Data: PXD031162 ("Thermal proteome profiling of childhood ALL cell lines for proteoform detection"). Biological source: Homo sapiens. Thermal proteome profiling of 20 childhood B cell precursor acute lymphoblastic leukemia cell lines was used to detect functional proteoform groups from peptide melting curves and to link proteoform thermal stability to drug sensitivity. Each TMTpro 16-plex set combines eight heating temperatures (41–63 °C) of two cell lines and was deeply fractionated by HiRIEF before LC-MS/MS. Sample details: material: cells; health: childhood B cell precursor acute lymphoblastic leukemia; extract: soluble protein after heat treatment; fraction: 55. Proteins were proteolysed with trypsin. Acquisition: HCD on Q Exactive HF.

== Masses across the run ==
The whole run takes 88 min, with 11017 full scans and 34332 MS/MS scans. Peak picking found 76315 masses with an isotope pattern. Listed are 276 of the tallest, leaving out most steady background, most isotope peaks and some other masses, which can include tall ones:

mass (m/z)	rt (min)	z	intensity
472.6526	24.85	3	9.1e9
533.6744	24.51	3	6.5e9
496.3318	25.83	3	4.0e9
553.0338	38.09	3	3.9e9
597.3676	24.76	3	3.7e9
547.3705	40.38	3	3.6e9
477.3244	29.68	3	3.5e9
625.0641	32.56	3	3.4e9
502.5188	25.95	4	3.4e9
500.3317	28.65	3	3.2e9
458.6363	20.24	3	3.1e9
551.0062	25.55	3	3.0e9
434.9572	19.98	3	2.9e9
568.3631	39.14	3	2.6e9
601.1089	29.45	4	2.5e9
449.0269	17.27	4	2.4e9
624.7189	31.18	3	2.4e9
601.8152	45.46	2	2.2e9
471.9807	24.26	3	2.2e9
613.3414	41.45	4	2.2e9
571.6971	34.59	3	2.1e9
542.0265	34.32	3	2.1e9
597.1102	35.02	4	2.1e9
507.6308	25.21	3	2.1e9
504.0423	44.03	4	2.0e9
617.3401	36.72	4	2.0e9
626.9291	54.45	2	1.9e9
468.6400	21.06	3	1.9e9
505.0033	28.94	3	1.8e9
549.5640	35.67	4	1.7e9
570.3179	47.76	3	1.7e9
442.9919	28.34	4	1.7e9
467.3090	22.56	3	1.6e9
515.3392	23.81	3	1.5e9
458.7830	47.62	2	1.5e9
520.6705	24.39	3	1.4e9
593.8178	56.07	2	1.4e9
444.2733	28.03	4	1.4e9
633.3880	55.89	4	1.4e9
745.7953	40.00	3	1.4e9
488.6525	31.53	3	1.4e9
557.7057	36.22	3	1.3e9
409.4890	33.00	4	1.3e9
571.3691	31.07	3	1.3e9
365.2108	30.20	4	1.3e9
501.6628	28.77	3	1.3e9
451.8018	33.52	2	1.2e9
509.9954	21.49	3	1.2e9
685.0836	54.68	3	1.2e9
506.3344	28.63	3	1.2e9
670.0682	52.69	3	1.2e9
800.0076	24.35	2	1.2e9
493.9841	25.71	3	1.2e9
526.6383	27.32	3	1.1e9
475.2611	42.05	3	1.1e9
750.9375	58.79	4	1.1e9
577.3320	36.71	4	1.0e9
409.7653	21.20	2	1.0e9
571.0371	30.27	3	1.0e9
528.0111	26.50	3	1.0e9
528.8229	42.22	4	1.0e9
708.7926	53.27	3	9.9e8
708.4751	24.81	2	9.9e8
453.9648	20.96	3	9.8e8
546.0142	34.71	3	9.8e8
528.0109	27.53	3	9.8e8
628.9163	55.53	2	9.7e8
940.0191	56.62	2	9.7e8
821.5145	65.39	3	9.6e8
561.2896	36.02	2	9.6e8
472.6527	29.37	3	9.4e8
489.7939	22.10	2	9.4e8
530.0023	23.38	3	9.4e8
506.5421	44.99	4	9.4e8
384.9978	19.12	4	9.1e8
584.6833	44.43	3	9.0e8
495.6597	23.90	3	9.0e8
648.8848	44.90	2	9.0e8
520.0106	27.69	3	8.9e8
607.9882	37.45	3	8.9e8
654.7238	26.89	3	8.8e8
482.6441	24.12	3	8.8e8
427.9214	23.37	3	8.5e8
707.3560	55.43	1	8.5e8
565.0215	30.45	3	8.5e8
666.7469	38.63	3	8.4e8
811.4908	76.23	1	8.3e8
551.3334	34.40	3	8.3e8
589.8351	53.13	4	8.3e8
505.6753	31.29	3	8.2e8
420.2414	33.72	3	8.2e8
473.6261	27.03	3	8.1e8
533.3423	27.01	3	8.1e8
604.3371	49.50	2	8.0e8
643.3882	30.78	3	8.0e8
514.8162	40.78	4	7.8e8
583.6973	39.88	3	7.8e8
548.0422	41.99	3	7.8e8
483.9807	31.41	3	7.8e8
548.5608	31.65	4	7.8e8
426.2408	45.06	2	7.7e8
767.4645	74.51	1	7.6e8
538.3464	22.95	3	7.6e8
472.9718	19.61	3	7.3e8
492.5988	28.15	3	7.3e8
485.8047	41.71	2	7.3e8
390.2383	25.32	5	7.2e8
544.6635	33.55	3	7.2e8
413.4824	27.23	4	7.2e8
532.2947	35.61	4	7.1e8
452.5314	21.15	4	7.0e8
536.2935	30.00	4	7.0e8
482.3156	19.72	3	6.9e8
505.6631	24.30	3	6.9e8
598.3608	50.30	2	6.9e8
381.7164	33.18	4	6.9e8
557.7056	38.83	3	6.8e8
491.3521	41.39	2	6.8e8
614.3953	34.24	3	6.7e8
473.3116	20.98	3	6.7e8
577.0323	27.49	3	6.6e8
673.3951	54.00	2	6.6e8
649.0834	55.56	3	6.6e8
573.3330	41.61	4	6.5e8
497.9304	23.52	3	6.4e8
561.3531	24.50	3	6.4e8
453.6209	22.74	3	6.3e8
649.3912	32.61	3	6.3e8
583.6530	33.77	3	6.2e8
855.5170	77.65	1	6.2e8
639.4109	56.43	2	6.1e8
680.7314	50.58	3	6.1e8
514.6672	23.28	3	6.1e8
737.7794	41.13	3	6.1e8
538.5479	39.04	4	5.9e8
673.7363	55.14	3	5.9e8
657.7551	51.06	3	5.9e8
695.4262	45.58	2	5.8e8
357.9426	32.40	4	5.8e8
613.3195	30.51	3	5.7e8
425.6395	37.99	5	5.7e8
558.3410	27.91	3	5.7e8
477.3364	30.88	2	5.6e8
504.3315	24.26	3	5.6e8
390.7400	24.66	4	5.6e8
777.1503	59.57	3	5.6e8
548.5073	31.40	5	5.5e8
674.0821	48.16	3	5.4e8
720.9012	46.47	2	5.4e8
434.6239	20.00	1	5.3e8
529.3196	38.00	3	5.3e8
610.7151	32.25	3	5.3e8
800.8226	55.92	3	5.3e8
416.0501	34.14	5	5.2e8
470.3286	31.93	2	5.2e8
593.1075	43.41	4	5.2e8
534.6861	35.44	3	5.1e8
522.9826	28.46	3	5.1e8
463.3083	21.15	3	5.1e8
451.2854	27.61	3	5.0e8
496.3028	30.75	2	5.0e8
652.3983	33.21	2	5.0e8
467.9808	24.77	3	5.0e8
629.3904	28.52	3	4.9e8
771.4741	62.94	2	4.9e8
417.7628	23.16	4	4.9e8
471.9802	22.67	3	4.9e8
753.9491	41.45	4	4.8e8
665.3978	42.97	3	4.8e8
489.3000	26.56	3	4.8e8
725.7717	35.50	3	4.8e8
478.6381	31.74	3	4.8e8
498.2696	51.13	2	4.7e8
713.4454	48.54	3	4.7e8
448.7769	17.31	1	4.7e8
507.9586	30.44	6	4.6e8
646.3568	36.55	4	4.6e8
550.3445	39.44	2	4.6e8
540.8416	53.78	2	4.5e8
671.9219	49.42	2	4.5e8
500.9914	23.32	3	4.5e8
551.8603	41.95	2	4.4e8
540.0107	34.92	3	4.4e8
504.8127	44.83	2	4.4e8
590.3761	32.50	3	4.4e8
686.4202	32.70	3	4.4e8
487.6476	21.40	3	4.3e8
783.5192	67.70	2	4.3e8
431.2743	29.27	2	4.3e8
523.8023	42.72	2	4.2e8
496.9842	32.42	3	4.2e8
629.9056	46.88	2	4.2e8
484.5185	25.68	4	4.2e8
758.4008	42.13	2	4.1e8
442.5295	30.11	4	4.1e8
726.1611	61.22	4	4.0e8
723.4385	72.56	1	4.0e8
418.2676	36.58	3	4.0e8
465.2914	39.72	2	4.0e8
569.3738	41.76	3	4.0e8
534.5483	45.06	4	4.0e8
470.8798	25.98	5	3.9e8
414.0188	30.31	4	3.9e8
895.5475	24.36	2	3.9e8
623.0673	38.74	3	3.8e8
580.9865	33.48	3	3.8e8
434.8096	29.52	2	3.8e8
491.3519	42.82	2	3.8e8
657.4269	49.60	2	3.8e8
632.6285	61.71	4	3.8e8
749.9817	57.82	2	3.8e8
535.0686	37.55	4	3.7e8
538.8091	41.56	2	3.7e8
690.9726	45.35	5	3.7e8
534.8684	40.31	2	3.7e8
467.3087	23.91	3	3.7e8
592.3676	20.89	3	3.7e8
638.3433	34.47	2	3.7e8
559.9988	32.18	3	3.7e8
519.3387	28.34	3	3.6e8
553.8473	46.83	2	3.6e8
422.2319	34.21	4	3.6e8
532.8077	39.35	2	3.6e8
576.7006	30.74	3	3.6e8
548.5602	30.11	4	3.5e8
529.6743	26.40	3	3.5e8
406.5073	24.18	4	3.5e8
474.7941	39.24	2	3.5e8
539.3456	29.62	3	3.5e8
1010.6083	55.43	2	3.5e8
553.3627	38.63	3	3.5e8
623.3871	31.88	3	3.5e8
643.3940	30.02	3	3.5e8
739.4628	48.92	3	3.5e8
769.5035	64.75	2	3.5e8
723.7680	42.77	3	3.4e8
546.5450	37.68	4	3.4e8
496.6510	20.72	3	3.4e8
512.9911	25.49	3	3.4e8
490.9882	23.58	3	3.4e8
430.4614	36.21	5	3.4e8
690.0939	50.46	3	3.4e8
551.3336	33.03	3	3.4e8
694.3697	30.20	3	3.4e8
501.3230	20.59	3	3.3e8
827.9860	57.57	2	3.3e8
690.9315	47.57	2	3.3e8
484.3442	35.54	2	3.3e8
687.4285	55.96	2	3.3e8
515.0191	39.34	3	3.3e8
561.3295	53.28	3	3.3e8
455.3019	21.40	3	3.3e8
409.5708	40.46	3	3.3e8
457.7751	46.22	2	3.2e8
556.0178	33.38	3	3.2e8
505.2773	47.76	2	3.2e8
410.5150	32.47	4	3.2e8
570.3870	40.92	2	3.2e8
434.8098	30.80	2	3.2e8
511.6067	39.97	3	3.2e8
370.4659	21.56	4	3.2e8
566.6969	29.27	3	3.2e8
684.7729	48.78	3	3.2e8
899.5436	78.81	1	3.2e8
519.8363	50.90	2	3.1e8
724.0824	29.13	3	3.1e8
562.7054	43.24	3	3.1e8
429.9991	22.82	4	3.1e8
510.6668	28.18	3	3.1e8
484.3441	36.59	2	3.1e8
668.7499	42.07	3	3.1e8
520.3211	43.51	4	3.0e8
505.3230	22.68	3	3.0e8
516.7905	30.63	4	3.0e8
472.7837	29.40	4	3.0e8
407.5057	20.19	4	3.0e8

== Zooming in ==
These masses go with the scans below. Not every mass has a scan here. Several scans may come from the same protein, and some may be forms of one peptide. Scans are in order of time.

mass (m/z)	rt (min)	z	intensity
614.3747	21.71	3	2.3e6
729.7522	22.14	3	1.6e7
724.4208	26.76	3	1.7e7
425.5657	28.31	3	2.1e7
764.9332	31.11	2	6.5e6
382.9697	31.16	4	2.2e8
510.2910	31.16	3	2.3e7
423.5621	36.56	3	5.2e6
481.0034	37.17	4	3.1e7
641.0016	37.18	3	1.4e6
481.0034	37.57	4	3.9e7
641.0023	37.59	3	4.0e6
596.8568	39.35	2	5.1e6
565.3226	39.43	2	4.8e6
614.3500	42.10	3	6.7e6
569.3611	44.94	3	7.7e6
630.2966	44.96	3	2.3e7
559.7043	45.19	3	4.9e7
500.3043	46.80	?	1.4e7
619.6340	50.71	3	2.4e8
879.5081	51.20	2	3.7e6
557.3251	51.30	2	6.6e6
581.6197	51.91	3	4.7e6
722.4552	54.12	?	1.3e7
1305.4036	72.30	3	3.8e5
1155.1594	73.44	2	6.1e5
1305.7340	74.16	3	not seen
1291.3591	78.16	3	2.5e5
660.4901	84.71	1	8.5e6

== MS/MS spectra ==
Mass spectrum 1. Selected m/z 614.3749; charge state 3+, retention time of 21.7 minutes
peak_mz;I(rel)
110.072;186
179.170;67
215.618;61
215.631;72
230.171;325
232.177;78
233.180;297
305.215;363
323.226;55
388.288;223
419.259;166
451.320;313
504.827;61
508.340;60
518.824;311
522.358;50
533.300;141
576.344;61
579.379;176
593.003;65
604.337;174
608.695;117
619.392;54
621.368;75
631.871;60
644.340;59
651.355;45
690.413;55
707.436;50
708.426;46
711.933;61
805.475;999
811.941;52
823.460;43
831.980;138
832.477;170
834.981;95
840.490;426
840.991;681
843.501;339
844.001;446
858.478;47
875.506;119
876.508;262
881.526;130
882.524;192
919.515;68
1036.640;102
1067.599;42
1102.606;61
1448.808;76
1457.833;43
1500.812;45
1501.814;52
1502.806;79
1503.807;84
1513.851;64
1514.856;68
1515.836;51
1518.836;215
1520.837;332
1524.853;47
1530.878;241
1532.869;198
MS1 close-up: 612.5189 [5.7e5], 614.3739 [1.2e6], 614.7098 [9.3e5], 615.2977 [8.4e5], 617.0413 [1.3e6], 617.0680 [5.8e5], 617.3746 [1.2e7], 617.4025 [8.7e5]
Assignments:
- 451.32: y1 +K(tmtpro)
- 579.38: y2 +Q
- 708.43: y3 +E
- 805.48: y4 +P
- 619.39: y5(2+) +K(tmtpro)
- 711.93: y7(2+) +NA
- 419.26: b1 +(tmtpro)-N
- 533.30: b2 +N
- 604.34: b3 +A
- 1036.64: b4 +K(tmtpro)
- 518.82: b4(2+)
- 631.87: b6(2+) +PE
- 690.41: y3-18
- 576.34: a3
- 608.70: p-17(3+)
- 305.22: cleaved tag
Rank 1: (tmtpro)-NNAK(tmtpro)PEQK(tmtpro)
ID confidence: near certain

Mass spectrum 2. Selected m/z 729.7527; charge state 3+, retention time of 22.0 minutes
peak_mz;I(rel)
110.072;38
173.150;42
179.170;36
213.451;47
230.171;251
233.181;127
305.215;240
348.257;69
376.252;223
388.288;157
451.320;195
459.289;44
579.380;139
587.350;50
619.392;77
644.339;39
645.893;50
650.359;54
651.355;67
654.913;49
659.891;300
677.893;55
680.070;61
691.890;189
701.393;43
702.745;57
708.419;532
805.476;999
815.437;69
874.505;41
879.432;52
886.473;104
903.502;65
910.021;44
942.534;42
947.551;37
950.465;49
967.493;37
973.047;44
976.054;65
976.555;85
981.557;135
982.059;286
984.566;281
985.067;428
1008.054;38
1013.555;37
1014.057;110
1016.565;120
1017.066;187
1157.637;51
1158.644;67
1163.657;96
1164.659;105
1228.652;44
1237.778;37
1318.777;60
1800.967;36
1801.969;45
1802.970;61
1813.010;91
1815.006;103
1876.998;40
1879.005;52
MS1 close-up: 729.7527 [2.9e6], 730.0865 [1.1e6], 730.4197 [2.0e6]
Relative to scan 1, this peptide measures about 346.13 Da heavier. Shared peaks include that scan's y1, y2, y3, y4 and y5(2+). Shifted by that mass, divided by the ion's charge: scan 1's b2 to 879.43 (b5 here), b3 to 950.47 (b6 here), b4(2+) to 691.89 (b7(2+) here).
Assignments:
- 451.32: y1 +K(tmtpro)
- 579.38: y2 +Q
- 708.42: y3 +E
- 805.48: y4 +P
- 1237.78: y5 +K(tmtpro)
- 619.39: y5(2+)
- 654.91: y6(2+) +A
- 376.25: b1 +(tmtpro)-A
- 879.43: b5
- 950.47: b6 +A
- 691.89: b7(2+) +K(tmtpro)
- 459.29: b2-64
- 587.35: b3-64
- 701.39: b4-64
- 815.44: b5-64
- 886.47: b6-64
- 1318.78: b7-64
- 348.26: a1
- 305.22: cleaved tag
Rank 1: (tmtpro)-AM(ox)QNNAK(tmtpro)PEQK(tmtpro)
ID confidence: near certain

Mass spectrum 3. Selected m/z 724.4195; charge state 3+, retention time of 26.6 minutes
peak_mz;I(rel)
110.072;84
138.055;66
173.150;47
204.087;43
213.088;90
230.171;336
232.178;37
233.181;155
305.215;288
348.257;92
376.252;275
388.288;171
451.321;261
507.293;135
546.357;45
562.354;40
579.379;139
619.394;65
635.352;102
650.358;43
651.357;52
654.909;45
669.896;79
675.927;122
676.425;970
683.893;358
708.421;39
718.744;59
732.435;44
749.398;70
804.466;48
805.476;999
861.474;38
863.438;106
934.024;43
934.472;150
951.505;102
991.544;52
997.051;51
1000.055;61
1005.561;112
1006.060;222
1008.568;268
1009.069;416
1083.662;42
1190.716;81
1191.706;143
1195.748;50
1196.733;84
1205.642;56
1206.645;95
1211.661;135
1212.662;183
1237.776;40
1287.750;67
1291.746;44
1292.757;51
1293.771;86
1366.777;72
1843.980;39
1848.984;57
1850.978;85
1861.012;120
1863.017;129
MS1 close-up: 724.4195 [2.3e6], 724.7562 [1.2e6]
Compared with scan 2, this peptide measures about 16.00 Da lighter. The peaks in common include scan 2's b1, y1, y2, y3, y4, y5, y5(2+) and y6(2+). Moved by the same mass, divided by the ion's charge: scan 2's b5 to 863.44, b6 to 934.47, b7(2+) to 683.89.
Assignments:
- 451.32: y1 +K(tmtpro)
- 579.38: y2 +Q
- 708.42: y3 +E
- 805.48: y4 +P
- 1237.78: y5 +K(tmtpro)
- 619.39: y5(2+)
- 654.91: y6(2+) +A
- 376.25: b1 +(tmtpro)-A
- 507.29: b2 +M
- 635.35: b3 +Q
- 749.40: b4 +N
- 863.44: b5 +N
- 934.47: b6 +A
- 1366.78: b7 +K(tmtpro)
- 683.89: b7(2+)
- 562.35: y2-17
- 348.26: a1
- 718.74: p-17(3+)
- 732.44: internal NNAK(tmtpro)
- 305.22: cleaved tag
Rank 1: (tmtpro)-AMQNNAK(tmtpro)PEQK(tmtpro)
ID confidence: near certain

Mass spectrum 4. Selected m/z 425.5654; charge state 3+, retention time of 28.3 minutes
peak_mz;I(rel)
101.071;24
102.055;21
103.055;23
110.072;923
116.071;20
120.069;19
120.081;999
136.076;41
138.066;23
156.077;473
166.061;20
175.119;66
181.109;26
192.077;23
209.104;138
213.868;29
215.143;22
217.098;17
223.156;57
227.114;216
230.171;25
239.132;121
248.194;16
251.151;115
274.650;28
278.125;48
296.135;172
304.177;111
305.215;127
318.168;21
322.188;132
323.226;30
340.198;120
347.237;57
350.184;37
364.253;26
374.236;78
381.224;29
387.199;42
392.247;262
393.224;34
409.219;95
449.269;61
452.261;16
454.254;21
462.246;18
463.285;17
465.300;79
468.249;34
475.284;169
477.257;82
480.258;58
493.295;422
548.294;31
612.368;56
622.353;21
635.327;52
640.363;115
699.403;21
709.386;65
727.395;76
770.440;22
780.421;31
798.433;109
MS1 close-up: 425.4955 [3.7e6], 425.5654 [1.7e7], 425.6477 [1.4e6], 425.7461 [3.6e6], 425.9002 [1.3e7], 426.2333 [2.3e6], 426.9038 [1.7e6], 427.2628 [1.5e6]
Assignments:
- 156.08: y1 +H
- 227.11: y2 +A
- 340.20: y3 +L
- 477.26: y4 +H
- 239.13: y4(2+)
- 548.29: y5 +A
- 274.65: y5(2+)
- 635.33: y6 +S
- 318.17: y6(2+)
- 392.25: b1 +(tmtpro)-S
- 493.30: b2 +T
- 640.36: b3 +F
- 727.40: b4 +S
- 798.43: b5 +A
- 468.25: b6(2+) +H
- 138.07: y1-18
- 209.10: y2-18
- 322.19: y3-18
- 475.28: b2-18
- 622.35: b3-18
- 709.39: b4-18
- 780.42: b5-18
- 364.25: a1
- 465.30: a2
- 612.37: a3
- 699.40: a4
- 770.44: a5
- 223.16: internal HL-28
- 251.15: internal HL
- 278.13: internal SAH-18
- 296.14: internal SAH
- 393.22: internal AHLA
- 409.22: internal SAHL
- 110.07: imm. H
- 120.08: imm. F
- 305.22: cleaved tag
Rank 1: (tmtpro)-STFSAHLAH
ID confidence: near certain

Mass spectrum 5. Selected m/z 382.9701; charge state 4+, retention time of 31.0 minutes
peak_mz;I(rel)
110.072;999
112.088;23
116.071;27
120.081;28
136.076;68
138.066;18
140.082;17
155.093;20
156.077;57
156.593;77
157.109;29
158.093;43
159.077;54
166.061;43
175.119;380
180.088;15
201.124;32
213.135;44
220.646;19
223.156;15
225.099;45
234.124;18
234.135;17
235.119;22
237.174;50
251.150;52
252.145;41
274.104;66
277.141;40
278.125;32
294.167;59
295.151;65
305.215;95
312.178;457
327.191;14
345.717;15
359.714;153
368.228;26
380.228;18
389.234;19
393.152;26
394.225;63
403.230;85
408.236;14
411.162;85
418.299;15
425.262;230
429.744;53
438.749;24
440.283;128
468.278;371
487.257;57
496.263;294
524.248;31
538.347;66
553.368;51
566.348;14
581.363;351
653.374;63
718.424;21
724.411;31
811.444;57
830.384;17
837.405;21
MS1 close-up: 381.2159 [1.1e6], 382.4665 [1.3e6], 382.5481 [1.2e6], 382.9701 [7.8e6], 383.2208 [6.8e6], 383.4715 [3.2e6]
Assignments:
- 175.12: y1 +R
- 312.18: y2 +H
- 156.59: y2(2+)
- 425.26: y3 +I
- 213.14: y3(2+)
- 538.35: y4 +I
- 653.37: y5 +D
- 327.19: y5(2+)
- 724.41: y6 +A
- 811.44: y7 +S
- 468.28: b1 +(tmtpro)-Y
- 581.36: b2 +I
- 718.42: b3 +H
- 359.71: b3(2+)
- 403.23: b4(2+) +S
- 438.75: b5(2+) +A
- 496.26: b6(2+) +D
- 157.11: y1-18
- 158.09: y1-17
- 294.17: y2-18
- 295.15: y2-17
- 408.24: y3-17
- 394.23: b4-18(2+)
- 429.74: b5-18(2+)
- 487.26: b6-18(2+)
- 440.28: a1
- 553.37: a2
- 159.08: internal SA
- 223.16: internal IH-28
- 225.10: internal HS
- 251.15: internal IH
- 274.10: internal SAD
- 411.16: internal HSAD
- 110.07: imm. H
- 112.09: imm. R-17
- 136.08: imm. Y
- 305.22: cleaved tag
Rank 1: (tmtpro)-YIHSADIIHR
ID confidence: near certain

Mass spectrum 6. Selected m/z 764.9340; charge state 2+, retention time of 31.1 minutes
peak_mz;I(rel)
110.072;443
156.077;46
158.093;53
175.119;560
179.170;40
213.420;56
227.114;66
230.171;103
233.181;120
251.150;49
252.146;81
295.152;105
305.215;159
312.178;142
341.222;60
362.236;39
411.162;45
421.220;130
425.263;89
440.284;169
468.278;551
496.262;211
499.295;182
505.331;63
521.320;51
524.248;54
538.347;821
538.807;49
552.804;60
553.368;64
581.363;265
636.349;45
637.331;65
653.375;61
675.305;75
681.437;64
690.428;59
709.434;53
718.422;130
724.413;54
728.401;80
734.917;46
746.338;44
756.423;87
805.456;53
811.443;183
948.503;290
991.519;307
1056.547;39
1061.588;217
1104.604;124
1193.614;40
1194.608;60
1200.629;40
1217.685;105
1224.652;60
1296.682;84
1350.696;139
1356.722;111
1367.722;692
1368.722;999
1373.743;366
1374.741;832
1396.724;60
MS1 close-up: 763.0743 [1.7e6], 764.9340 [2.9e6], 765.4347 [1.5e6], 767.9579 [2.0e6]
The same neutral mass as scan 5, in a different charge state and at about the same time. The peaks in common include that scan's b6(2+), y1, y2, y3, y4, y5, y6 and y7.
Assignments:
- 175.12: y1 +R
- 312.18: y2 +H
- 425.26: y3 +I
- 538.35: y4 +I
- 653.38: y5 +D
- 724.41: y6 +A
- 811.44: y7 +S
- 948.50: y8 +H
- 1061.59: y9 +I
- 468.28: b1 +(tmtpro)-Y
- 581.36: b2 +I
- 718.42: b3 +H
- 805.46: b4 +S
- 991.52: b6 +AD
- 496.26: b6(2+)
- 1104.60: b7 +I
- 552.80: b7(2+)
- 1217.69: b8 +I
- 158.09: y1-17
- 295.15: y2-17
- 521.32: y4-17
- 636.35: y5-17
- 440.28: a1
- 553.37: a2
- 690.43: a3
- 756.42: p-17(2+)
- 251.15: internal IH
- 411.16: internal HSAD
- 110.07: imm. H
- 305.22: cleaved tag
Rank 1: (tmtpro)-YIHSADIIHR
ID confidence: near certain

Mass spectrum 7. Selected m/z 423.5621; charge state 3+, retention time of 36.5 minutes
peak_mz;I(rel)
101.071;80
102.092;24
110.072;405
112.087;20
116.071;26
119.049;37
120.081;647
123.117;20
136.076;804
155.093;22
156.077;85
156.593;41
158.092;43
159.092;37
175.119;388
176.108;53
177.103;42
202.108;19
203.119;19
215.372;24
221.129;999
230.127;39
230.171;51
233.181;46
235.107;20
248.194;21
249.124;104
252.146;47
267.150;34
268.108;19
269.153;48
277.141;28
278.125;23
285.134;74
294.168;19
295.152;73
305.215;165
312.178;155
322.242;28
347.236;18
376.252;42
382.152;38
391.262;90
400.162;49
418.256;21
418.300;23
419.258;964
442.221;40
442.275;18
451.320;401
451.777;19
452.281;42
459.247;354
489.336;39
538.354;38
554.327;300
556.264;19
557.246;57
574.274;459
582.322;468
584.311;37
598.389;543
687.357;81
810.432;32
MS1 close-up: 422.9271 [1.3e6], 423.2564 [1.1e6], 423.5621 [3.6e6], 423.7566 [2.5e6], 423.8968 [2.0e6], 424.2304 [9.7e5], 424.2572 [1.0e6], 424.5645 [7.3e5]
Assignments:
- 175.12: y1 +R
- 312.18: y2 +H
- 156.59: y2(2+)
- 459.25: y3 +F
- 230.13: y3(2+)
- 574.27: y4 +D
- 687.36: y5 +L
- 419.26: b1 +(tmtpro)-N
- 582.32: b2 +Y
- 810.43: b4 +LD
- 158.09: y1-17
- 294.17: y2-18
- 295.15: y2-17
- 442.22: y3-17
- 556.26: y4-18
- 557.25: y4-17
- 391.26: a1
- 554.33: a2
- 285.13: internal FH
- 400.16: internal DFH
- 110.07: imm. H
- 112.09: imm. R-17
- 120.08: imm. F
- 136.08: imm. Y
- 305.22: cleaved tag
Rank 1: (tmtpro)-NYLDFHR
ID confidence: near certain

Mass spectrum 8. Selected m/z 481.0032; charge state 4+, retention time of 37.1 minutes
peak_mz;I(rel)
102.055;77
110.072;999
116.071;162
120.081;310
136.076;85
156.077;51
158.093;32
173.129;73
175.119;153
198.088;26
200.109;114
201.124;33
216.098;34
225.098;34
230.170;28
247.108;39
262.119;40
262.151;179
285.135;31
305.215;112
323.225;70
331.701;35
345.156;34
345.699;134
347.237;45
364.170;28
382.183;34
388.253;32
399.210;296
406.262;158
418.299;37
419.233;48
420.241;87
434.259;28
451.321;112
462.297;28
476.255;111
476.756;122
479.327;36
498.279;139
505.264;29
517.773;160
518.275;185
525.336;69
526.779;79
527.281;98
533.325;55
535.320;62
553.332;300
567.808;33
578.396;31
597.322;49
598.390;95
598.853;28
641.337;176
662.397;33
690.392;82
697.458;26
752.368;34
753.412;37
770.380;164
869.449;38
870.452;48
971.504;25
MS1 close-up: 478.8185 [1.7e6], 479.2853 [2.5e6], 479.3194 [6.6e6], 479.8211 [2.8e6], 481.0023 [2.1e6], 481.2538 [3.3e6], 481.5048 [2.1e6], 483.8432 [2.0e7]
Assignments:
- 175.12: y1 +R
- 262.15: y2 +S
- 399.21: y3 +H
- 200.11: y3(2+)
- 498.28: y4 +V
- 641.34: y5 +E(me)
- 770.38: y6 +E
- 869.45: y7 +V
- 406.26: b1 +(tmtpro)-T
- 553.33: b2 +F
- 690.39: b3 +H
- 345.70: b3(2+)
- 419.23: b4(2+) +F
- 476.26: b5(2+) +N
- 526.78: b6(2+) +T
- 158.09: y1-17
- 382.18: y3-17
- 752.37: y6-18
- 535.32: b2-18
- 517.77: b6-18(2+)
- 525.34: a2
- 662.40: a3
- 173.13: internal TV-28
- 198.09: internal NT-18
- 201.12: internal TV
- 216.10: internal NT
- 225.10: internal HS
- 262.12: internal FN
- 285.14: internal FH
- 102.06: imm. E
- 110.07: imm. H
- 120.08: imm. F
- 305.22: cleaved tag
- 476.76: b5(2+) isotope
- 518.28: b6-18(2+) isotope
- 527.28: b6(2+) isotope
Rank 1: (tmtpro)-TFHFNTVEE(me)VHSR
ID confidence: very likely

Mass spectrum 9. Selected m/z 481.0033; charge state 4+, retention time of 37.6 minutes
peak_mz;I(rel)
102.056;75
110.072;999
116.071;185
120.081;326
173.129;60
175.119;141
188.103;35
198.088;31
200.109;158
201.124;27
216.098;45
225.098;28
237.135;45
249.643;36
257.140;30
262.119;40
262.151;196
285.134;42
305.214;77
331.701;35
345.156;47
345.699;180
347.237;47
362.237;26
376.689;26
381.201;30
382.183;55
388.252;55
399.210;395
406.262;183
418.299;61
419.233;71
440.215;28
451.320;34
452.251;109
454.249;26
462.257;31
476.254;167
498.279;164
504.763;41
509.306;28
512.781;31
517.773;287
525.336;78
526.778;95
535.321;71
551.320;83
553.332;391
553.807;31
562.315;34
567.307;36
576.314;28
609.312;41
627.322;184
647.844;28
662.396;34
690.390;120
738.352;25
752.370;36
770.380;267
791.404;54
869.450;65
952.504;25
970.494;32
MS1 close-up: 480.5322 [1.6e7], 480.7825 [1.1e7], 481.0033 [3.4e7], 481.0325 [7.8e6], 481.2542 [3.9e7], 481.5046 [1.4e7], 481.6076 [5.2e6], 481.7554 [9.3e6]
Same precursor as scan 8. A modification may sit on another residue here, which would move the fragments between the two sites. The peaks in common include scan 8's b6(2+), y1, y2, y3, y3(2+), y4, y6 and y7.
Assignments:
- 175.12: y1 +R
- 262.15: y2 +S
- 399.21: y3 +H
- 200.11: y3(2+)
- 498.28: y4 +V
- 249.64: y4(2+)
- 627.32: y5 +E
- 770.38: y6 +E(me)
- 869.45: y7 +V
- 970.49: y8 +T
- 406.26: b1 +(tmtpro)-T
- 553.33: b2 +F
- 690.39: b3 +H
- 345.70: b3(2+)
- 419.23: b4(2+) +F
- 476.25: b5(2+) +N
- 526.78: b6(2+) +T
- 576.31: b7(2+) +V
- 647.84: b8(2+) +E(me)
- 381.20: y3-18
- 382.18: y3-17
- 609.31: y5-18
- 752.37: y6-18
- 376.69: y6-18(2+)
- 535.32: b2-18
- 517.77: b6-18(2+)
- 567.31: b7-18(2+)
- 525.34: a2
- 662.40: a3
- 173.13: internal TV-28
- 188.10: internal NT-28
- 198.09: internal NT-18
- 201.12: internal TV
- 216.10: internal NT
- 225.10: internal HS
- 237.14: internal VH
- 257.14: internal FH-28
- 262.12: internal FN
- 285.13: internal FH
- 102.06: imm. E
- 110.07: imm. H
- 120.08: imm. F
- 305.21: cleaved tag
Rank 1: (tmtpro)-TFHFNTVE(me)EVHSR
ID confidence: very likely

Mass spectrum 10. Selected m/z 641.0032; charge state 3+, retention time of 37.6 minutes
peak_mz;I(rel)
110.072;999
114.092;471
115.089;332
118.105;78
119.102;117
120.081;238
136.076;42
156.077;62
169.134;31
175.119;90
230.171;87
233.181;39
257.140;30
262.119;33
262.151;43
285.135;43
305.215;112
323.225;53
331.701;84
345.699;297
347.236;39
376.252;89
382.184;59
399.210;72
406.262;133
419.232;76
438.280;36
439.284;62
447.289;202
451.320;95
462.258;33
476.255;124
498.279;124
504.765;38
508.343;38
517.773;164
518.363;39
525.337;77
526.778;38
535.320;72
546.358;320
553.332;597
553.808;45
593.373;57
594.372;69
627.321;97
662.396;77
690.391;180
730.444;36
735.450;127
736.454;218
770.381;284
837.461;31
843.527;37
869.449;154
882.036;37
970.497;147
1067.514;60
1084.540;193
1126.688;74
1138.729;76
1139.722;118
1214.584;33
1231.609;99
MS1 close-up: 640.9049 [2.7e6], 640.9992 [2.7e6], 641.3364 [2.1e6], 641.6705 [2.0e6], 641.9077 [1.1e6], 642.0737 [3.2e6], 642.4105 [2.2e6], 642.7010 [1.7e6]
The same neutral mass as scan 9, at another charge and at about the same time. Recurring here: that scan's y1, y2, y3, y4, y5, y6, y7 and y8.
Assignments:
- 175.12: y1 +R
- 262.15: y2 +S
- 399.21: y3 +H
- 498.28: y4 +V
- 627.32: y5 +E
- 770.38: y6 +E(me)
- 869.45: y7 +V
- 970.50: y8 +T
- 1084.54: y9 +N
- 1231.61: y10 +F
- 406.26: b1 +(tmtpro)-T
- 553.33: b2 +F
- 690.39: b3 +H
- 345.70: b3(2+)
- 837.46: b4 +F
- 419.23: b4(2+)
- 476.26: b5(2+) +N
- 526.78: b6(2+) +T
- 382.18: y3-17
- 1067.51: y9-17
- 1214.58: y10-17
- 535.32: b2-18
- 517.77: b6-18(2+)
- 525.34: a2
- 662.40: a3
- 257.14: internal FH-28
- 262.12: internal FN
- 285.14: internal FH
- 110.07: imm. H
- 120.08: imm. F
- 305.22: cleaved tag
Rank 1: (tmtpro)-TFHFNTVE(me)EVHSR
ID confidence: very likely

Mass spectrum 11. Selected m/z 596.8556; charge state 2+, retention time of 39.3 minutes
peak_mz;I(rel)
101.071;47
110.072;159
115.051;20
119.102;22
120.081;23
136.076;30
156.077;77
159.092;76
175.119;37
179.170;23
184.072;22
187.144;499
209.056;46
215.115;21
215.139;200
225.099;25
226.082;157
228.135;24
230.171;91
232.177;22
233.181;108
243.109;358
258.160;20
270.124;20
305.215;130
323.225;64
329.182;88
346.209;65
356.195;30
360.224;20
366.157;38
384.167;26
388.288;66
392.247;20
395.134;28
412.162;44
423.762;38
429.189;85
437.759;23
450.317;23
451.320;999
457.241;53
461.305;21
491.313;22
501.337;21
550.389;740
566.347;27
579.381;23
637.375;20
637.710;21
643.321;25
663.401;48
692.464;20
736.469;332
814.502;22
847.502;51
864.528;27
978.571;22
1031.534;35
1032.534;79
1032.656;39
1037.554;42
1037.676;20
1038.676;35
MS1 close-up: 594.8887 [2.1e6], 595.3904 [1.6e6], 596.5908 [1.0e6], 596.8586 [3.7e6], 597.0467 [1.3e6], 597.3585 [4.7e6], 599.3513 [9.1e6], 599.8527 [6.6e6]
Assignments:
- 451.32: y1 +K(tmtpro)
- 550.39: y2 +V
- 736.47: y3 +W
- 864.53: y4 +Q
- 978.57: y5 +N
- 215.14: b2 +TI
- 329.18: b3 +N
- 457.24: b4 +Q
- 643.32: b5 +W
- 847.50: y4-17
- 187.14: a2
- 215.12: internal NQ-28
- 228.14: internal IN
- 243.11: internal NQ
- 356.20: internal INQ
- 429.19: internal NQW
- 101.07: imm. Q
- 159.09: imm. W
- 305.22: cleaved tag
Rank 1: TINQWVK(tmtpro)
ID confidence: very likely

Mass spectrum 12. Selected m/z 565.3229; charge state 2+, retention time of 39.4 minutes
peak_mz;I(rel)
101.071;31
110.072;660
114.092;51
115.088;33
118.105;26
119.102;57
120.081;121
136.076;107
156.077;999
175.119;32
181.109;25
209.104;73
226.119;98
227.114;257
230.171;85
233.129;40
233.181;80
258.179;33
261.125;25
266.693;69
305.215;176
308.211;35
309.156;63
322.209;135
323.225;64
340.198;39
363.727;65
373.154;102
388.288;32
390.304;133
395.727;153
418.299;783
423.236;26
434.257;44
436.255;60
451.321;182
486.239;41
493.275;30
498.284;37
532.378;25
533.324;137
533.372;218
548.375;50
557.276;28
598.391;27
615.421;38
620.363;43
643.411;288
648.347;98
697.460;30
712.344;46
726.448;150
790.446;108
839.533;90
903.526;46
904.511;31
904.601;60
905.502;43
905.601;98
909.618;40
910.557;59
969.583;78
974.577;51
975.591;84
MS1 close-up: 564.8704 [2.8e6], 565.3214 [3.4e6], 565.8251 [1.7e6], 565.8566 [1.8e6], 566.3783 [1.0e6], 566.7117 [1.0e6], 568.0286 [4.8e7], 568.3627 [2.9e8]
Assignments:
- 156.08: y1 +H
- 227.11: y2 +A
- 340.20: y3 +L
- 712.34: y6 +PQM(ox)
- 418.30: b1 +(tmtpro)-L
- 643.41: b3 +PQ
- 790.45: b4 +M(ox)
- 903.53: b5 +L
- 209.10: y2-18
- 423.24: y4-64
- 648.35: y6-64
- 726.45: b4-64
- 839.53: b5-64
- 390.30: a1
- 615.42: a3
- 533.32: p-64(2+)
- 226.12: internal PQ
- 261.13: internal M(ox)L
- 373.15: internal PQM(ox)
- 486.24: internal PQM(ox)L
- 557.28: internal PQM(ox)LA
- 101.07: imm. Q
- 110.07: imm. H
- 305.22: cleaved tag
Rank 1: (tmtpro)-LPQM(ox)LAH
ID confidence: near certain

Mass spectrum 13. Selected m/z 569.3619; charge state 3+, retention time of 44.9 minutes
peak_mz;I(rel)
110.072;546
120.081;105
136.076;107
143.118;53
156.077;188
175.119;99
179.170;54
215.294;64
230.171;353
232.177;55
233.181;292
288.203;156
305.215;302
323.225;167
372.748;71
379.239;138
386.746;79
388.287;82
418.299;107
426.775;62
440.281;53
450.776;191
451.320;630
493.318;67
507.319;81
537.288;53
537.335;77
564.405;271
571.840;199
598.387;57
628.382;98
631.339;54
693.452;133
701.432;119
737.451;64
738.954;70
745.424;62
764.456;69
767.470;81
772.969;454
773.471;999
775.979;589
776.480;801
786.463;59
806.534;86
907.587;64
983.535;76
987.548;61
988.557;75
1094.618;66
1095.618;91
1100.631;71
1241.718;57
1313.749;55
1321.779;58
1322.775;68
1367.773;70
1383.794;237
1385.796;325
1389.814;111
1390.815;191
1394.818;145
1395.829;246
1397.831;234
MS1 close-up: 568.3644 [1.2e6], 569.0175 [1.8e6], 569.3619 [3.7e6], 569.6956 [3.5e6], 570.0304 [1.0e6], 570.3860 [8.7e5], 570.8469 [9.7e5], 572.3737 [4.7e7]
Assignments:
- 451.32: y1 +K(tmtpro)
- 564.41: y2 +L
- 806.53: y4 +EL
- 418.30: b1 +(tmtpro)-L
- 507.32: y7-18(2+)
- 305.22: cleaved tag
Rank 1: (tmtpro)-LVGTPGAELLK(tmtpro)
ID confidence: toss-up

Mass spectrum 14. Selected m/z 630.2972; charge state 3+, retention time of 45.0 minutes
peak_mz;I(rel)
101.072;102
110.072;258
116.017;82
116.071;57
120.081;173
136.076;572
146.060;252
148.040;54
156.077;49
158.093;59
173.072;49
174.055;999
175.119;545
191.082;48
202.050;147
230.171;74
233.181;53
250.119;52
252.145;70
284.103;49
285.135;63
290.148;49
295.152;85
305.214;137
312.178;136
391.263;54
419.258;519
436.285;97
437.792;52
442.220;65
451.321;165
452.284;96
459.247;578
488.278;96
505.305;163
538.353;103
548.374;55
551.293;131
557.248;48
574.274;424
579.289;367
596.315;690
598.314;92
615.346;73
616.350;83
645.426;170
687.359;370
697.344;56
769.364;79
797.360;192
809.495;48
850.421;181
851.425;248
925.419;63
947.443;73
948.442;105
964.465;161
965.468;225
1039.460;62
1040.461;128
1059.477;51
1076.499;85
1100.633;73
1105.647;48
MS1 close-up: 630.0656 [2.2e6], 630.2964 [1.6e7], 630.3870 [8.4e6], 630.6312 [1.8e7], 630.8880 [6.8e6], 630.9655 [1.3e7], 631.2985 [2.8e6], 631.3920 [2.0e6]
Compared with scan 7, the neutral mass is about 620.21 Da heavier. The peaks in common include that scan's b1, y1, y2, y3, y4 and y5.
Assignments:
- 175.12: y1 +R
- 312.18: y2 +H
- 459.25: y3 +F
- 574.27: y4 +D
- 687.36: y5 +L
- 850.42: y6 +Y
- 964.47: y7 +N
- 419.26: b1 +(tmtpro)-N
- 579.29: b2 +C(cam)
- 797.36: b3 +W(diox)
- 925.42: b4 +Q
- 1039.46: b5 +N
- 158.09: y1-17
- 295.15: y2-17
- 442.22: y3-17
- 557.25: y4-17
- 947.44: y7-17
- 391.26: a1
- 551.29: a2
- 769.36: a3
- 285.14: internal FH
- 101.07: imm. Q
- 110.07: imm. H
- 120.08: imm. F
- 136.08: imm. Y
- 305.21: cleaved tag
Rank 1: (tmtpro)-NC(cam)W(diox)QNYLDFHR
ID confidence: very likely

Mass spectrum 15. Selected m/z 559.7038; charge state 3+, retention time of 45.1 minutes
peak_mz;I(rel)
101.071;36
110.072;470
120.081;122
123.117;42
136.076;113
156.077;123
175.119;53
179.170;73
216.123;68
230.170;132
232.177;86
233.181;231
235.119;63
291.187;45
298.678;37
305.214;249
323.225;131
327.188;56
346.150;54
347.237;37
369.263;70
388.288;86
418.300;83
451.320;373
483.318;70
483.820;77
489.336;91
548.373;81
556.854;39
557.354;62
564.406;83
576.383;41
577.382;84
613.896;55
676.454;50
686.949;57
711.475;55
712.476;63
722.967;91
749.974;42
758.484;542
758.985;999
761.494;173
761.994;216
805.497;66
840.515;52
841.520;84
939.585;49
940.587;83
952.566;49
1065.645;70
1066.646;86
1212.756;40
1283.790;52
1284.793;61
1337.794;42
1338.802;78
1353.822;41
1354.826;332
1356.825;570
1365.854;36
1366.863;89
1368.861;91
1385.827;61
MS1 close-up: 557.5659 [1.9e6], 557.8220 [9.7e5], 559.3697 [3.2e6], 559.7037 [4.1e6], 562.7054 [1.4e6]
Assignments:
- 451.32: y1 +K(tmtpro)
- 564.41: y2 +L
- 711.48: y3 +F
- 940.59: y6 +AAS
- 369.26: b1(2+) +(tmtpro)-K(tmtpro)
- 483.82: b4(2+) +AAS
- 557.35: b5(2+) +F
- 613.90: b6(2+) +L
- 120.08: imm. F
- 305.21: cleaved tag
Rank 1: (tmtpro)-K(tmtpro)AASFLK(tmtpro)
ID confidence: very likely

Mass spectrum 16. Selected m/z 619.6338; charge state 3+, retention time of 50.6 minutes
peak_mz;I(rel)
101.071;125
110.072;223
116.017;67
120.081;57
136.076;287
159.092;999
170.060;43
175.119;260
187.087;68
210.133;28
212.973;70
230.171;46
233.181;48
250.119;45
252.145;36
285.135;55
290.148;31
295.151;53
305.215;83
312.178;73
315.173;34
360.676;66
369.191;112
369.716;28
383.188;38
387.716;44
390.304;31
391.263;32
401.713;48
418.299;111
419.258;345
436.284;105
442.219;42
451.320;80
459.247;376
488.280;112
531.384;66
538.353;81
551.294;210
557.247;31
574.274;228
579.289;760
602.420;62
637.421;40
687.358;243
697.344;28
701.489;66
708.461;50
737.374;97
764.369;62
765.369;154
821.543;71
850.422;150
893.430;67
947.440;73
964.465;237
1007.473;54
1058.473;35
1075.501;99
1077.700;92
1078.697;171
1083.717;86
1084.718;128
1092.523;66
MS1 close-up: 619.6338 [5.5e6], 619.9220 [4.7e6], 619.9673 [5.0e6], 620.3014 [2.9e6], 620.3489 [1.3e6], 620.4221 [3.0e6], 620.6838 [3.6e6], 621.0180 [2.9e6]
Relative to scan 14, the neutral mass is about 31.99 Da lighter. Shared peaks include scan 14's b2, y1, y2, y3, y4, y5, y6 and y7. Shifted by that mass: that scan's b3 to 765.37, b4 to 893.43, b5 to 1007.47.
Assignments:
- 175.12: y1 +R
- 312.18: y2 +H
- 459.25: y3 +F
- 574.27: y4 +D
- 687.36: y5 +L
- 850.42: y6 +Y
- 964.47: y7 +N
- 1092.52: y8 +Q
- 419.26: b1 +(tmtpro)-N
- 579.29: b2 +C(cam)
- 765.37: b3 +W
- 893.43: b4 +Q
- 1007.47: b5 +N
- 295.15: y2-17
- 442.22: y3-17
- 557.25: y4-17
- 947.44: y7-17
- 1075.50: y8-17
- 391.26: a1
- 551.29: a2
- 737.37: a3
- 285.14: internal FH
- 101.07: imm. Q
- 110.07: imm. H
- 120.08: imm. F
- 136.08: imm. Y
- 159.09: imm. W
- 305.22: cleaved tag
Rank 1: (tmtpro)-NC(cam)WQNYLDFHR
ID confidence: near certain

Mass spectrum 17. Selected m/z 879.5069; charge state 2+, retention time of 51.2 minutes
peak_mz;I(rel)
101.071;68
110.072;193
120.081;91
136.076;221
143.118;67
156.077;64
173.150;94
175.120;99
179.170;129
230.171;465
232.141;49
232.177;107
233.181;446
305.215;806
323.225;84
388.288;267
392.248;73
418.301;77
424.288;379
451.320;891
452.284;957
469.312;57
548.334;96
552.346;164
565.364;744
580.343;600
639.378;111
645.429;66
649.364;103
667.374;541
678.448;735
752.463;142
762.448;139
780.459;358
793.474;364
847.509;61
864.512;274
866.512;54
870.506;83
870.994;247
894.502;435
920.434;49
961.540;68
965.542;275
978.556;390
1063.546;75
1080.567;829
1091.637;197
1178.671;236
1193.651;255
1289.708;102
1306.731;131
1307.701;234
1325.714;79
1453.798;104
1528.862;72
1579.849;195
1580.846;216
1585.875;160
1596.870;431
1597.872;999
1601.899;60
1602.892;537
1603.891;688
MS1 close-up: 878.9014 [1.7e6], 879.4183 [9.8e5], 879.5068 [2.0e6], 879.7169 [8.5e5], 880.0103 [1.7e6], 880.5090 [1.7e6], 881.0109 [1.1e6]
Assignments:
- 451.32: y1 +K(tmtpro)
- 565.36: y2 +N
- 678.45: y3 +I
- 793.47: y4 +D
- 864.51: y5 +A
- 978.56: y6 +N
- 1091.64: y7 +L
- 1178.67: y8 +S
- 1306.73: y9 +Q
- 452.28: b1 +(tmtpro)-F
- 580.34: b2 +Q
- 667.37: b3 +S
- 780.46: b4 +L
- 894.50: b5 +N
- 965.54: b6 +A
- 1080.57: b7 +D
- 1193.65: b8 +I
- 1307.70: b9 +N
- 548.33: y2-17
- 1289.71: y9-17
- 649.36: b3-18
- 762.45: b4-18
- 1063.55: b7-17
- 424.29: a1
- 552.35: a2
- 639.38: a3
- 752.46: a4
- 866.51: a5
- 870.51: p-18(2+)
- 870.99: p-17(2+)
- 101.07: imm. Q
- 120.08: imm. F
- 305.22: cleaved tag
Rank 1: (tmtpro)-FQSLNADINK(tmtpro)
ID confidence: near certain

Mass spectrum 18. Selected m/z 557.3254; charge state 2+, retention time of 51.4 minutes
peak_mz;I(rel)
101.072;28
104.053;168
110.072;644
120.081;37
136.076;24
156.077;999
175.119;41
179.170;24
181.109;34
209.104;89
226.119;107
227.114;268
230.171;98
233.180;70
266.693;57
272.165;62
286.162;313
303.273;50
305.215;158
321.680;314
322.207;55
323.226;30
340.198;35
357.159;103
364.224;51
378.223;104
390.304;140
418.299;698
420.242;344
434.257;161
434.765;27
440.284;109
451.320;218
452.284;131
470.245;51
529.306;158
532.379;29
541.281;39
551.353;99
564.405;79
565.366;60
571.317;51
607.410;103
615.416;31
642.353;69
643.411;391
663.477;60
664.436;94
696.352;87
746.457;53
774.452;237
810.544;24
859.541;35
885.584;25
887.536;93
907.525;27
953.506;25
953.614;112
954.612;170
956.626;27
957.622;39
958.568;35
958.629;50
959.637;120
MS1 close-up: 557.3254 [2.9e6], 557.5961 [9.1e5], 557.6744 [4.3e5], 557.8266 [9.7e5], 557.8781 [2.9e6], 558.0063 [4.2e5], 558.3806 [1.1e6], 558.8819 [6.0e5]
Relative to scan 12, this peptide measures about 16.00 Da lighter. Shared peaks include that scan's b1, b3, y1, y2 and y3. Moved by the same mass: scan 12's b4 to 774.45, b5 to 887.54, y6 to 696.35.
Assignments:
- 156.08: y1 +H
- 227.11: y2 +A
- 340.20: y3 +L
- 696.35: y6 +PQM
- 418.30: b1 +(tmtpro)-L
- 643.41: b3 +PQ
- 774.45: b4 +M
- 887.54: b5 +L
- 958.57: b6 +A
- 209.10: y2-18
- 390.30: a1
- 615.42: a3
- 746.46: a4
- 859.54: a5
- 226.12: internal PQ
- 357.16: internal PQM
- 470.25: internal PQML
- 541.28: internal PQMLA
- 101.07: imm. Q
- 104.05: imm. M
- 110.07: imm. H
- 305.22: cleaved tag
Rank 1: (tmtpro)-LPQMLAH
ID confidence: very likely

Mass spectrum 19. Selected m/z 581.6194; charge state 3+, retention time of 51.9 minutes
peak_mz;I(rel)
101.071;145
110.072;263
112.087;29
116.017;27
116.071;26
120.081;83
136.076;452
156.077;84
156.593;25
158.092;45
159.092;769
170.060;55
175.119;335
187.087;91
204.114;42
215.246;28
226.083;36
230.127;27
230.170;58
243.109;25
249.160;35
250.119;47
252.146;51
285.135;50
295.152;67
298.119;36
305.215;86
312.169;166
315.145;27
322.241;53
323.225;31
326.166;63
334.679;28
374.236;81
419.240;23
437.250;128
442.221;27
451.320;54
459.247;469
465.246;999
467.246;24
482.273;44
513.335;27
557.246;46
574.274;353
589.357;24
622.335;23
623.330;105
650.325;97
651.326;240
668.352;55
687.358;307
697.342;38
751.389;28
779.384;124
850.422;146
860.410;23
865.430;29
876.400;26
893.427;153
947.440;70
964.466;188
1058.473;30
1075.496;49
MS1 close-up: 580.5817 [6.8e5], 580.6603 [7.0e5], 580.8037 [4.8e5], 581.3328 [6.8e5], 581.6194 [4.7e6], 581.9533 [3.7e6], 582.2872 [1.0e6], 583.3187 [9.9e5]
Compared with scan 16, the neutral mass is about 114.04 Da lighter. Recurring here: scan 16's y1, y3, y4, y5, y6 and y7. Moved by the same mass: that scan's b2 to 465.25 (b1 here), b3 to 651.33 (b2 here), b4 to 779.38 (b3 here), b5 to 893.43 (b4 here).
Assignments:
- 175.12: y1 +R
- 156.59: y2(2+) +H
- 459.25: y3 +F
- 230.13: y3(2+)
- 574.27: y4 +D
- 687.36: y5 +L
- 850.42: y6 +Y
- 964.47: y7 +N
- 465.25: b1 +(tmtpro)-C(cam)
- 651.33: b2 +W
- 779.38: b3 +Q
- 893.43: b4 +N
- 158.09: y1-17
- 295.15: y2-17
- 442.22: y3-17
- 557.25: y4-17
- 947.44: y7-17
- 1075.50: y8-17
- 876.40: b4-17
- 437.25: a1
- 623.33: a2
- 751.39: a3
- 865.43: a4
- 243.11: internal QN
- 285.14: internal FH
- 315.15: internal WQ
- 101.07: imm. Q
- 110.07: imm. H
- 112.09: imm. R-17
- 120.08: imm. F
- 136.08: imm. Y
- 159.09: imm. W
- 305.22: cleaved tag
Rank 1: (tmtpro)-C(cam)WQNYLDFHR
ID confidence: near certain

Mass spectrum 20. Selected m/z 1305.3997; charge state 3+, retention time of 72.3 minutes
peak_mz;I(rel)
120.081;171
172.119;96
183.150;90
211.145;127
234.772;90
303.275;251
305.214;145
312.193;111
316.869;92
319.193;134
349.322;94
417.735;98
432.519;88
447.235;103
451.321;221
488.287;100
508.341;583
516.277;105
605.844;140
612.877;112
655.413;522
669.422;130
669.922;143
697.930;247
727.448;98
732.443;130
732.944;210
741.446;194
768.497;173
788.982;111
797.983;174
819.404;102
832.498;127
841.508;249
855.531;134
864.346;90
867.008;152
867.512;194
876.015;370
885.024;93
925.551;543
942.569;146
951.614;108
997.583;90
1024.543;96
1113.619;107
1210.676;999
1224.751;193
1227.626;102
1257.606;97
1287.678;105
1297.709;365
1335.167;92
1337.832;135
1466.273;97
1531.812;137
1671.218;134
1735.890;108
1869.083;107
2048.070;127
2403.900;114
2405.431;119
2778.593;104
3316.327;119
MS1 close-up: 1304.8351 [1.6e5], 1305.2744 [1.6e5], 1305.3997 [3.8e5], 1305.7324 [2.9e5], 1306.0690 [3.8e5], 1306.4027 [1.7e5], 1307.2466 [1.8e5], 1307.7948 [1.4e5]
Assignments:
- 451.32: y1 +K(tmtpro)
- 508.34: y2 +G
- 655.41: y3 +F
- 768.50: y4 +L
- 855.53: y5 +S
- 942.57: y6 +S
- 1113.62: y8 +GN
- 1210.68: y9 +P
- 605.84: y9(2+)
- 1297.71: y10 +S
- 1531.81: y12 +SF
- 1735.89: y14 +GF
- 951.61: b3 +(tmtpro)-K(tmtpro)VD
- 1224.75: b6 +SSV
- 612.88: b6(2+)
- 1337.83: b7 +L
- 669.42: b7(2+)
- 697.93: b8(2+) +G
- 741.45: b9(2+) +S
- 797.98: b10(2+) +L
- 841.51: b11(2+) +S
- 885.02: b12(2+) +S
- 732.44: b9-18(2+)
- 732.94: b9-17(2+)
- 788.98: b10-18(2+)
- 832.50: b11-18(2+)
- 876.02: b12-18(2+)
- 925.55: b13-18(2+)
- 183.15: internal PL-28
- 211.15: internal PL
- 312.19: internal PLT
- 120.08: imm. F
- 305.21: cleaved tag
- 669.92: b7(2+) isotope
Rank 1: (tmtpro)-K(tmtpro)VDSSVLGSLSSVPLTGFSFSPGNSSLFGK(tmtpro)
ID confidence: near certain

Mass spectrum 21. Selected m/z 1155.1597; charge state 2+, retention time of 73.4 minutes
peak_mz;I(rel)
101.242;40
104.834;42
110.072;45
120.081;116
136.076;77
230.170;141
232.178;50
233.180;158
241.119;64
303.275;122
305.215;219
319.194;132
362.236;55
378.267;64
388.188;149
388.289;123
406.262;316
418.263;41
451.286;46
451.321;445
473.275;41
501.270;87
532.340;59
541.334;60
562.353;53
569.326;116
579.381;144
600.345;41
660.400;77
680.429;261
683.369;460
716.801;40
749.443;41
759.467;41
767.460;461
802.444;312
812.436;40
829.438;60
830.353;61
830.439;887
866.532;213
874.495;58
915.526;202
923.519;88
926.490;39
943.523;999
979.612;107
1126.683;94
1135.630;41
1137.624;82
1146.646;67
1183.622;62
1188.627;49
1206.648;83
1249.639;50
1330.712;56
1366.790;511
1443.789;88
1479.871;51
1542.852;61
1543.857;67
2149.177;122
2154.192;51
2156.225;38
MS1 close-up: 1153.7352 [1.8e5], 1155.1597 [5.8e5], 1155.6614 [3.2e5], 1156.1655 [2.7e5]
Assignments:
- 451.32: y1 +K(tmtpro)
- 579.38: y2 +Q
- 680.43: y3 +T
- 767.46: y4 +S
- 866.53: y5 +V
- 979.61: y6 +L
- 1126.68: y7 +F
- 1366.79: y9 +PE(me)
- 1479.87: y10 +L
- 406.26: b1 +(tmtpro)-T
- 569.33: b2 +Y
- 683.37: b3 +N
- 830.44: b4 +F
- 943.52: b5 +L
- 1330.71: b8 +PE(me)F
- 1443.79: b9 +L
- 1542.85: b10 +V
- 562.35: y2-17
- 749.44: y4-18
- 812.44: b4-18
- 926.49: b5-17
- 378.27: a1
- 541.33: a2
- 802.44: a4
- 915.53: a5
- 1146.65: p-17(2+)
- 241.12: internal PE(me)
- 388.19: internal PE(me)F
- 501.27: internal FLPE(me)
- 600.35: internal PE(me)FLV
- 120.08: imm. F
- 136.08: imm. Y
- 305.22: cleaved tag
- 1543.86: b10 isotope
Rank 1: (tmtpro)-TYNFLPE(me)FLVSTQK(tmtpro)
ID confidence: very likely

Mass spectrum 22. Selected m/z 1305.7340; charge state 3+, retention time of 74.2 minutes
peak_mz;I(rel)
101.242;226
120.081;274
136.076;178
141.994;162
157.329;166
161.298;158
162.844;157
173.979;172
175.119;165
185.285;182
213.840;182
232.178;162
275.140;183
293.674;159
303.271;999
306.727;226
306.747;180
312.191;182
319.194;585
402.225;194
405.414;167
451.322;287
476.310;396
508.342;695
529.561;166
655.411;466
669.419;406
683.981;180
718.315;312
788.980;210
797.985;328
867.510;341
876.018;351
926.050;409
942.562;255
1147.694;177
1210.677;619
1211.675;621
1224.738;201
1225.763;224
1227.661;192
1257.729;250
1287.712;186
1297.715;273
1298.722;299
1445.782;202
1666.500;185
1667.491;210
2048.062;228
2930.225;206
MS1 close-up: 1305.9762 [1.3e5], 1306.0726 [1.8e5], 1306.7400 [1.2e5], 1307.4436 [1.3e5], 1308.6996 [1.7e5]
Assignments:
- 451.32: y1 +K(tmtpro)
- 508.34: y2 +G
- 655.41: y3 +F
- 942.56: y6 +SSL
- 1210.68: y9 +PGN
- 1297.72: y10 +S
- 476.31: b3(2+) +(tmtpro)-K(tmtpro)VD
- 1224.74: b6 +SSV
- 669.42: b7(2+) +L
- 797.99: b10(2+) +GSL
- 788.98: b10-18(2+)
- 876.02: b12-18(2+)
- 926.05: b13-17(2+)
- 312.19: internal PLT
- 120.08: imm. F
- 1211.68: y9 isotope
- 1298.72: y10 isotope
Rank 1: (tmtpro)-K(tmtpro)VDSSVLGSLSSVPLTGFSFSPGNSSLFGK(tmtpro) isolated at M+1
ID confidence: very likely

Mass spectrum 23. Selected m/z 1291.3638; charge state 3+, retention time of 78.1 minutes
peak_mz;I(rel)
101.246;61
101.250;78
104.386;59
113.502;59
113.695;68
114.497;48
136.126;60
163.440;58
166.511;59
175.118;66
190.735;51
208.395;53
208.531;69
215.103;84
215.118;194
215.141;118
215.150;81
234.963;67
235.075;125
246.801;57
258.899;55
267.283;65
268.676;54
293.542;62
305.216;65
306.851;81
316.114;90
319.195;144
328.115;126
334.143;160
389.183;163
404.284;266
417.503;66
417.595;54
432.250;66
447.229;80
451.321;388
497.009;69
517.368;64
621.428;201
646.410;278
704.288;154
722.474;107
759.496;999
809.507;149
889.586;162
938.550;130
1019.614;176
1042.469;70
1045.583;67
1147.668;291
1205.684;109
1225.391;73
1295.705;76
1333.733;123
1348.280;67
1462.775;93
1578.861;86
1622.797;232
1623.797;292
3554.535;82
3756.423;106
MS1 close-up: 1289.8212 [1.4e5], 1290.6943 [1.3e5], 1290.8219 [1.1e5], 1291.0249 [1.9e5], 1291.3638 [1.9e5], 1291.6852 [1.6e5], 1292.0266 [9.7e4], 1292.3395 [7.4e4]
Assignments:
- 451.32: y1 +K(tmtpro)
- 621.43: y3 +GL
- 722.47: y4 +T
- 809.51: y5 +S
- 938.55: y6 +E
- 1295.71: y9 +IED
- 1622.80: y12 +PDD
- 404.28: b1 +(tmtpro)-V
- 517.37: b2 +L
- 646.41: b3 +E
- 759.50: b4 +L
- 1019.61: b6 +PY
- 1147.67: b7 +Q
- 1333.73: b9 +GE
- 1462.78: b10 +E
- 235.08: internal SM(ox)
- 316.11: internal GEE
- 328.12: internal PDD
- 334.14: internal SM(ox)V
- 389.18: internal PYQ
- 447.23: internal LSM(ox)V
- 704.29: internal PYQGEE
- 305.22: cleaved tag
- 1623.80: y12 isotope
Rank 1: (tmtpro)-VLELPYQGEELSM(ox)VILLPDDIEDESTGLK(tmtpro) isolated at M+2
ID confidence: near certain

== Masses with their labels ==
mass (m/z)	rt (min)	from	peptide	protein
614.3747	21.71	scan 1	(tmtpro)-NNAK(tmtpro)PEQK(tmtpro)	ADRM1
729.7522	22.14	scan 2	(tmtpro)-AM(ox)QNNAK(tmtpro)PEQK(tmtpro)	ADRM1
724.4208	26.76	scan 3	(tmtpro)-AMQNNAK(tmtpro)PEQK(tmtpro)	ADRM1
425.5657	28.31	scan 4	(tmtpro)-STFSAHLAH	NUBP1
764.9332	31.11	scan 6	(tmtpro)-YIHSADIIHR	MAPK14
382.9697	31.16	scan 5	(tmtpro)-YIHSADIIHR	MAPK14
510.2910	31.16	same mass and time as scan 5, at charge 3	(tmtpro)-YIHSADIIHR	MAPK14
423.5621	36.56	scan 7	(tmtpro)-NYLDFHR	COX6B1
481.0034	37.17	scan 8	(tmtpro)-TFHFNTVEE(me)VHSR	SERPINB1
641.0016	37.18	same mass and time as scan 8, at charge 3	(tmtpro)-TFHFNTVEE(me)VHSR	SERPINB1
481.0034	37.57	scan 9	(tmtpro)-TFHFNTVE(me)EVHSR	SERPINB1
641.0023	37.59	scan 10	(tmtpro)-TFHFNTVE(me)EVHSR	SERPINB1
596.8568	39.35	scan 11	TINQWVK(tmtpro)	SERPINB1
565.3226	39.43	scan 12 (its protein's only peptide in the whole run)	(tmtpro)-LPQM(ox)LAH	LRSAM1 (rests on one peptide)
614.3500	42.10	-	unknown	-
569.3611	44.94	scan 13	(tmtpro)-LVGTPGAELLK(tmtpro) (uncertain)	MAPK14, if the peptide is right
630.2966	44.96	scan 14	(tmtpro)-NC(cam)W(diox)QNYLDFHR	COX6B1
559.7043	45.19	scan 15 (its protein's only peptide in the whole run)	(tmtpro)-K(tmtpro)AASFLK(tmtpro)	RIOK3 (rests on one peptide)
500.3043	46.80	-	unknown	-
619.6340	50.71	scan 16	(tmtpro)-NC(cam)WQNYLDFHR	COX6B1
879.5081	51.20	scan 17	(tmtpro)-FQSLNADINK(tmtpro)	SERPINB1
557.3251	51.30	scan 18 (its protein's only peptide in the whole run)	(tmtpro)-LPQMLAH	LRSAM1 (rests on one peptide)
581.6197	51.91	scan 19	(tmtpro)-C(cam)WQNYLDFHR	COX6B1
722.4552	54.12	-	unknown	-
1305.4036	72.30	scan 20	(tmtpro)-K(tmtpro)VDSSVLGSLSSVPLTGFSFSPGNSSLFGK(tmtpro)	NUP50
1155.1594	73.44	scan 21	(tmtpro)-TYNFLPE(me)FLVSTQK(tmtpro)	SERPINB1
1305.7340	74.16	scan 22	(tmtpro)-K(tmtpro)VDSSVLGSLSSVPLTGFSFSPGNSSLFGK(tmtpro) isolated at M+1	NUP50
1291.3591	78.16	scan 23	(tmtpro)-VLELPYQGEELSM(ox)VILLPDDIEDESTGLK(tmtpro) isolated at M+2	SERPINB1
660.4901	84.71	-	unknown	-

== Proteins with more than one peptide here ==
- Scans 1, 2 and 3: 2 peptides of Proteasomal ubiquitin receptor ADRM1 (ADRM1, Q16186). These scans cover residues 380-390 of its 407 residues.
- Scans 7, 14, 16 and 19: 3 peptides of Cytochrome c oxidase subunit 6B1 (COX6B1, P14854). These scans cover residues 29-39 of its 86 residues.
- Scans 8, 9, 10, 11, 17, 21 and 23: 5 peptides of Leukocyte elastase inhibitor (SERPINB1, P30740). These scans cover residues 57-79, 97-110, 131-137 and 216-244 of its 379 residues.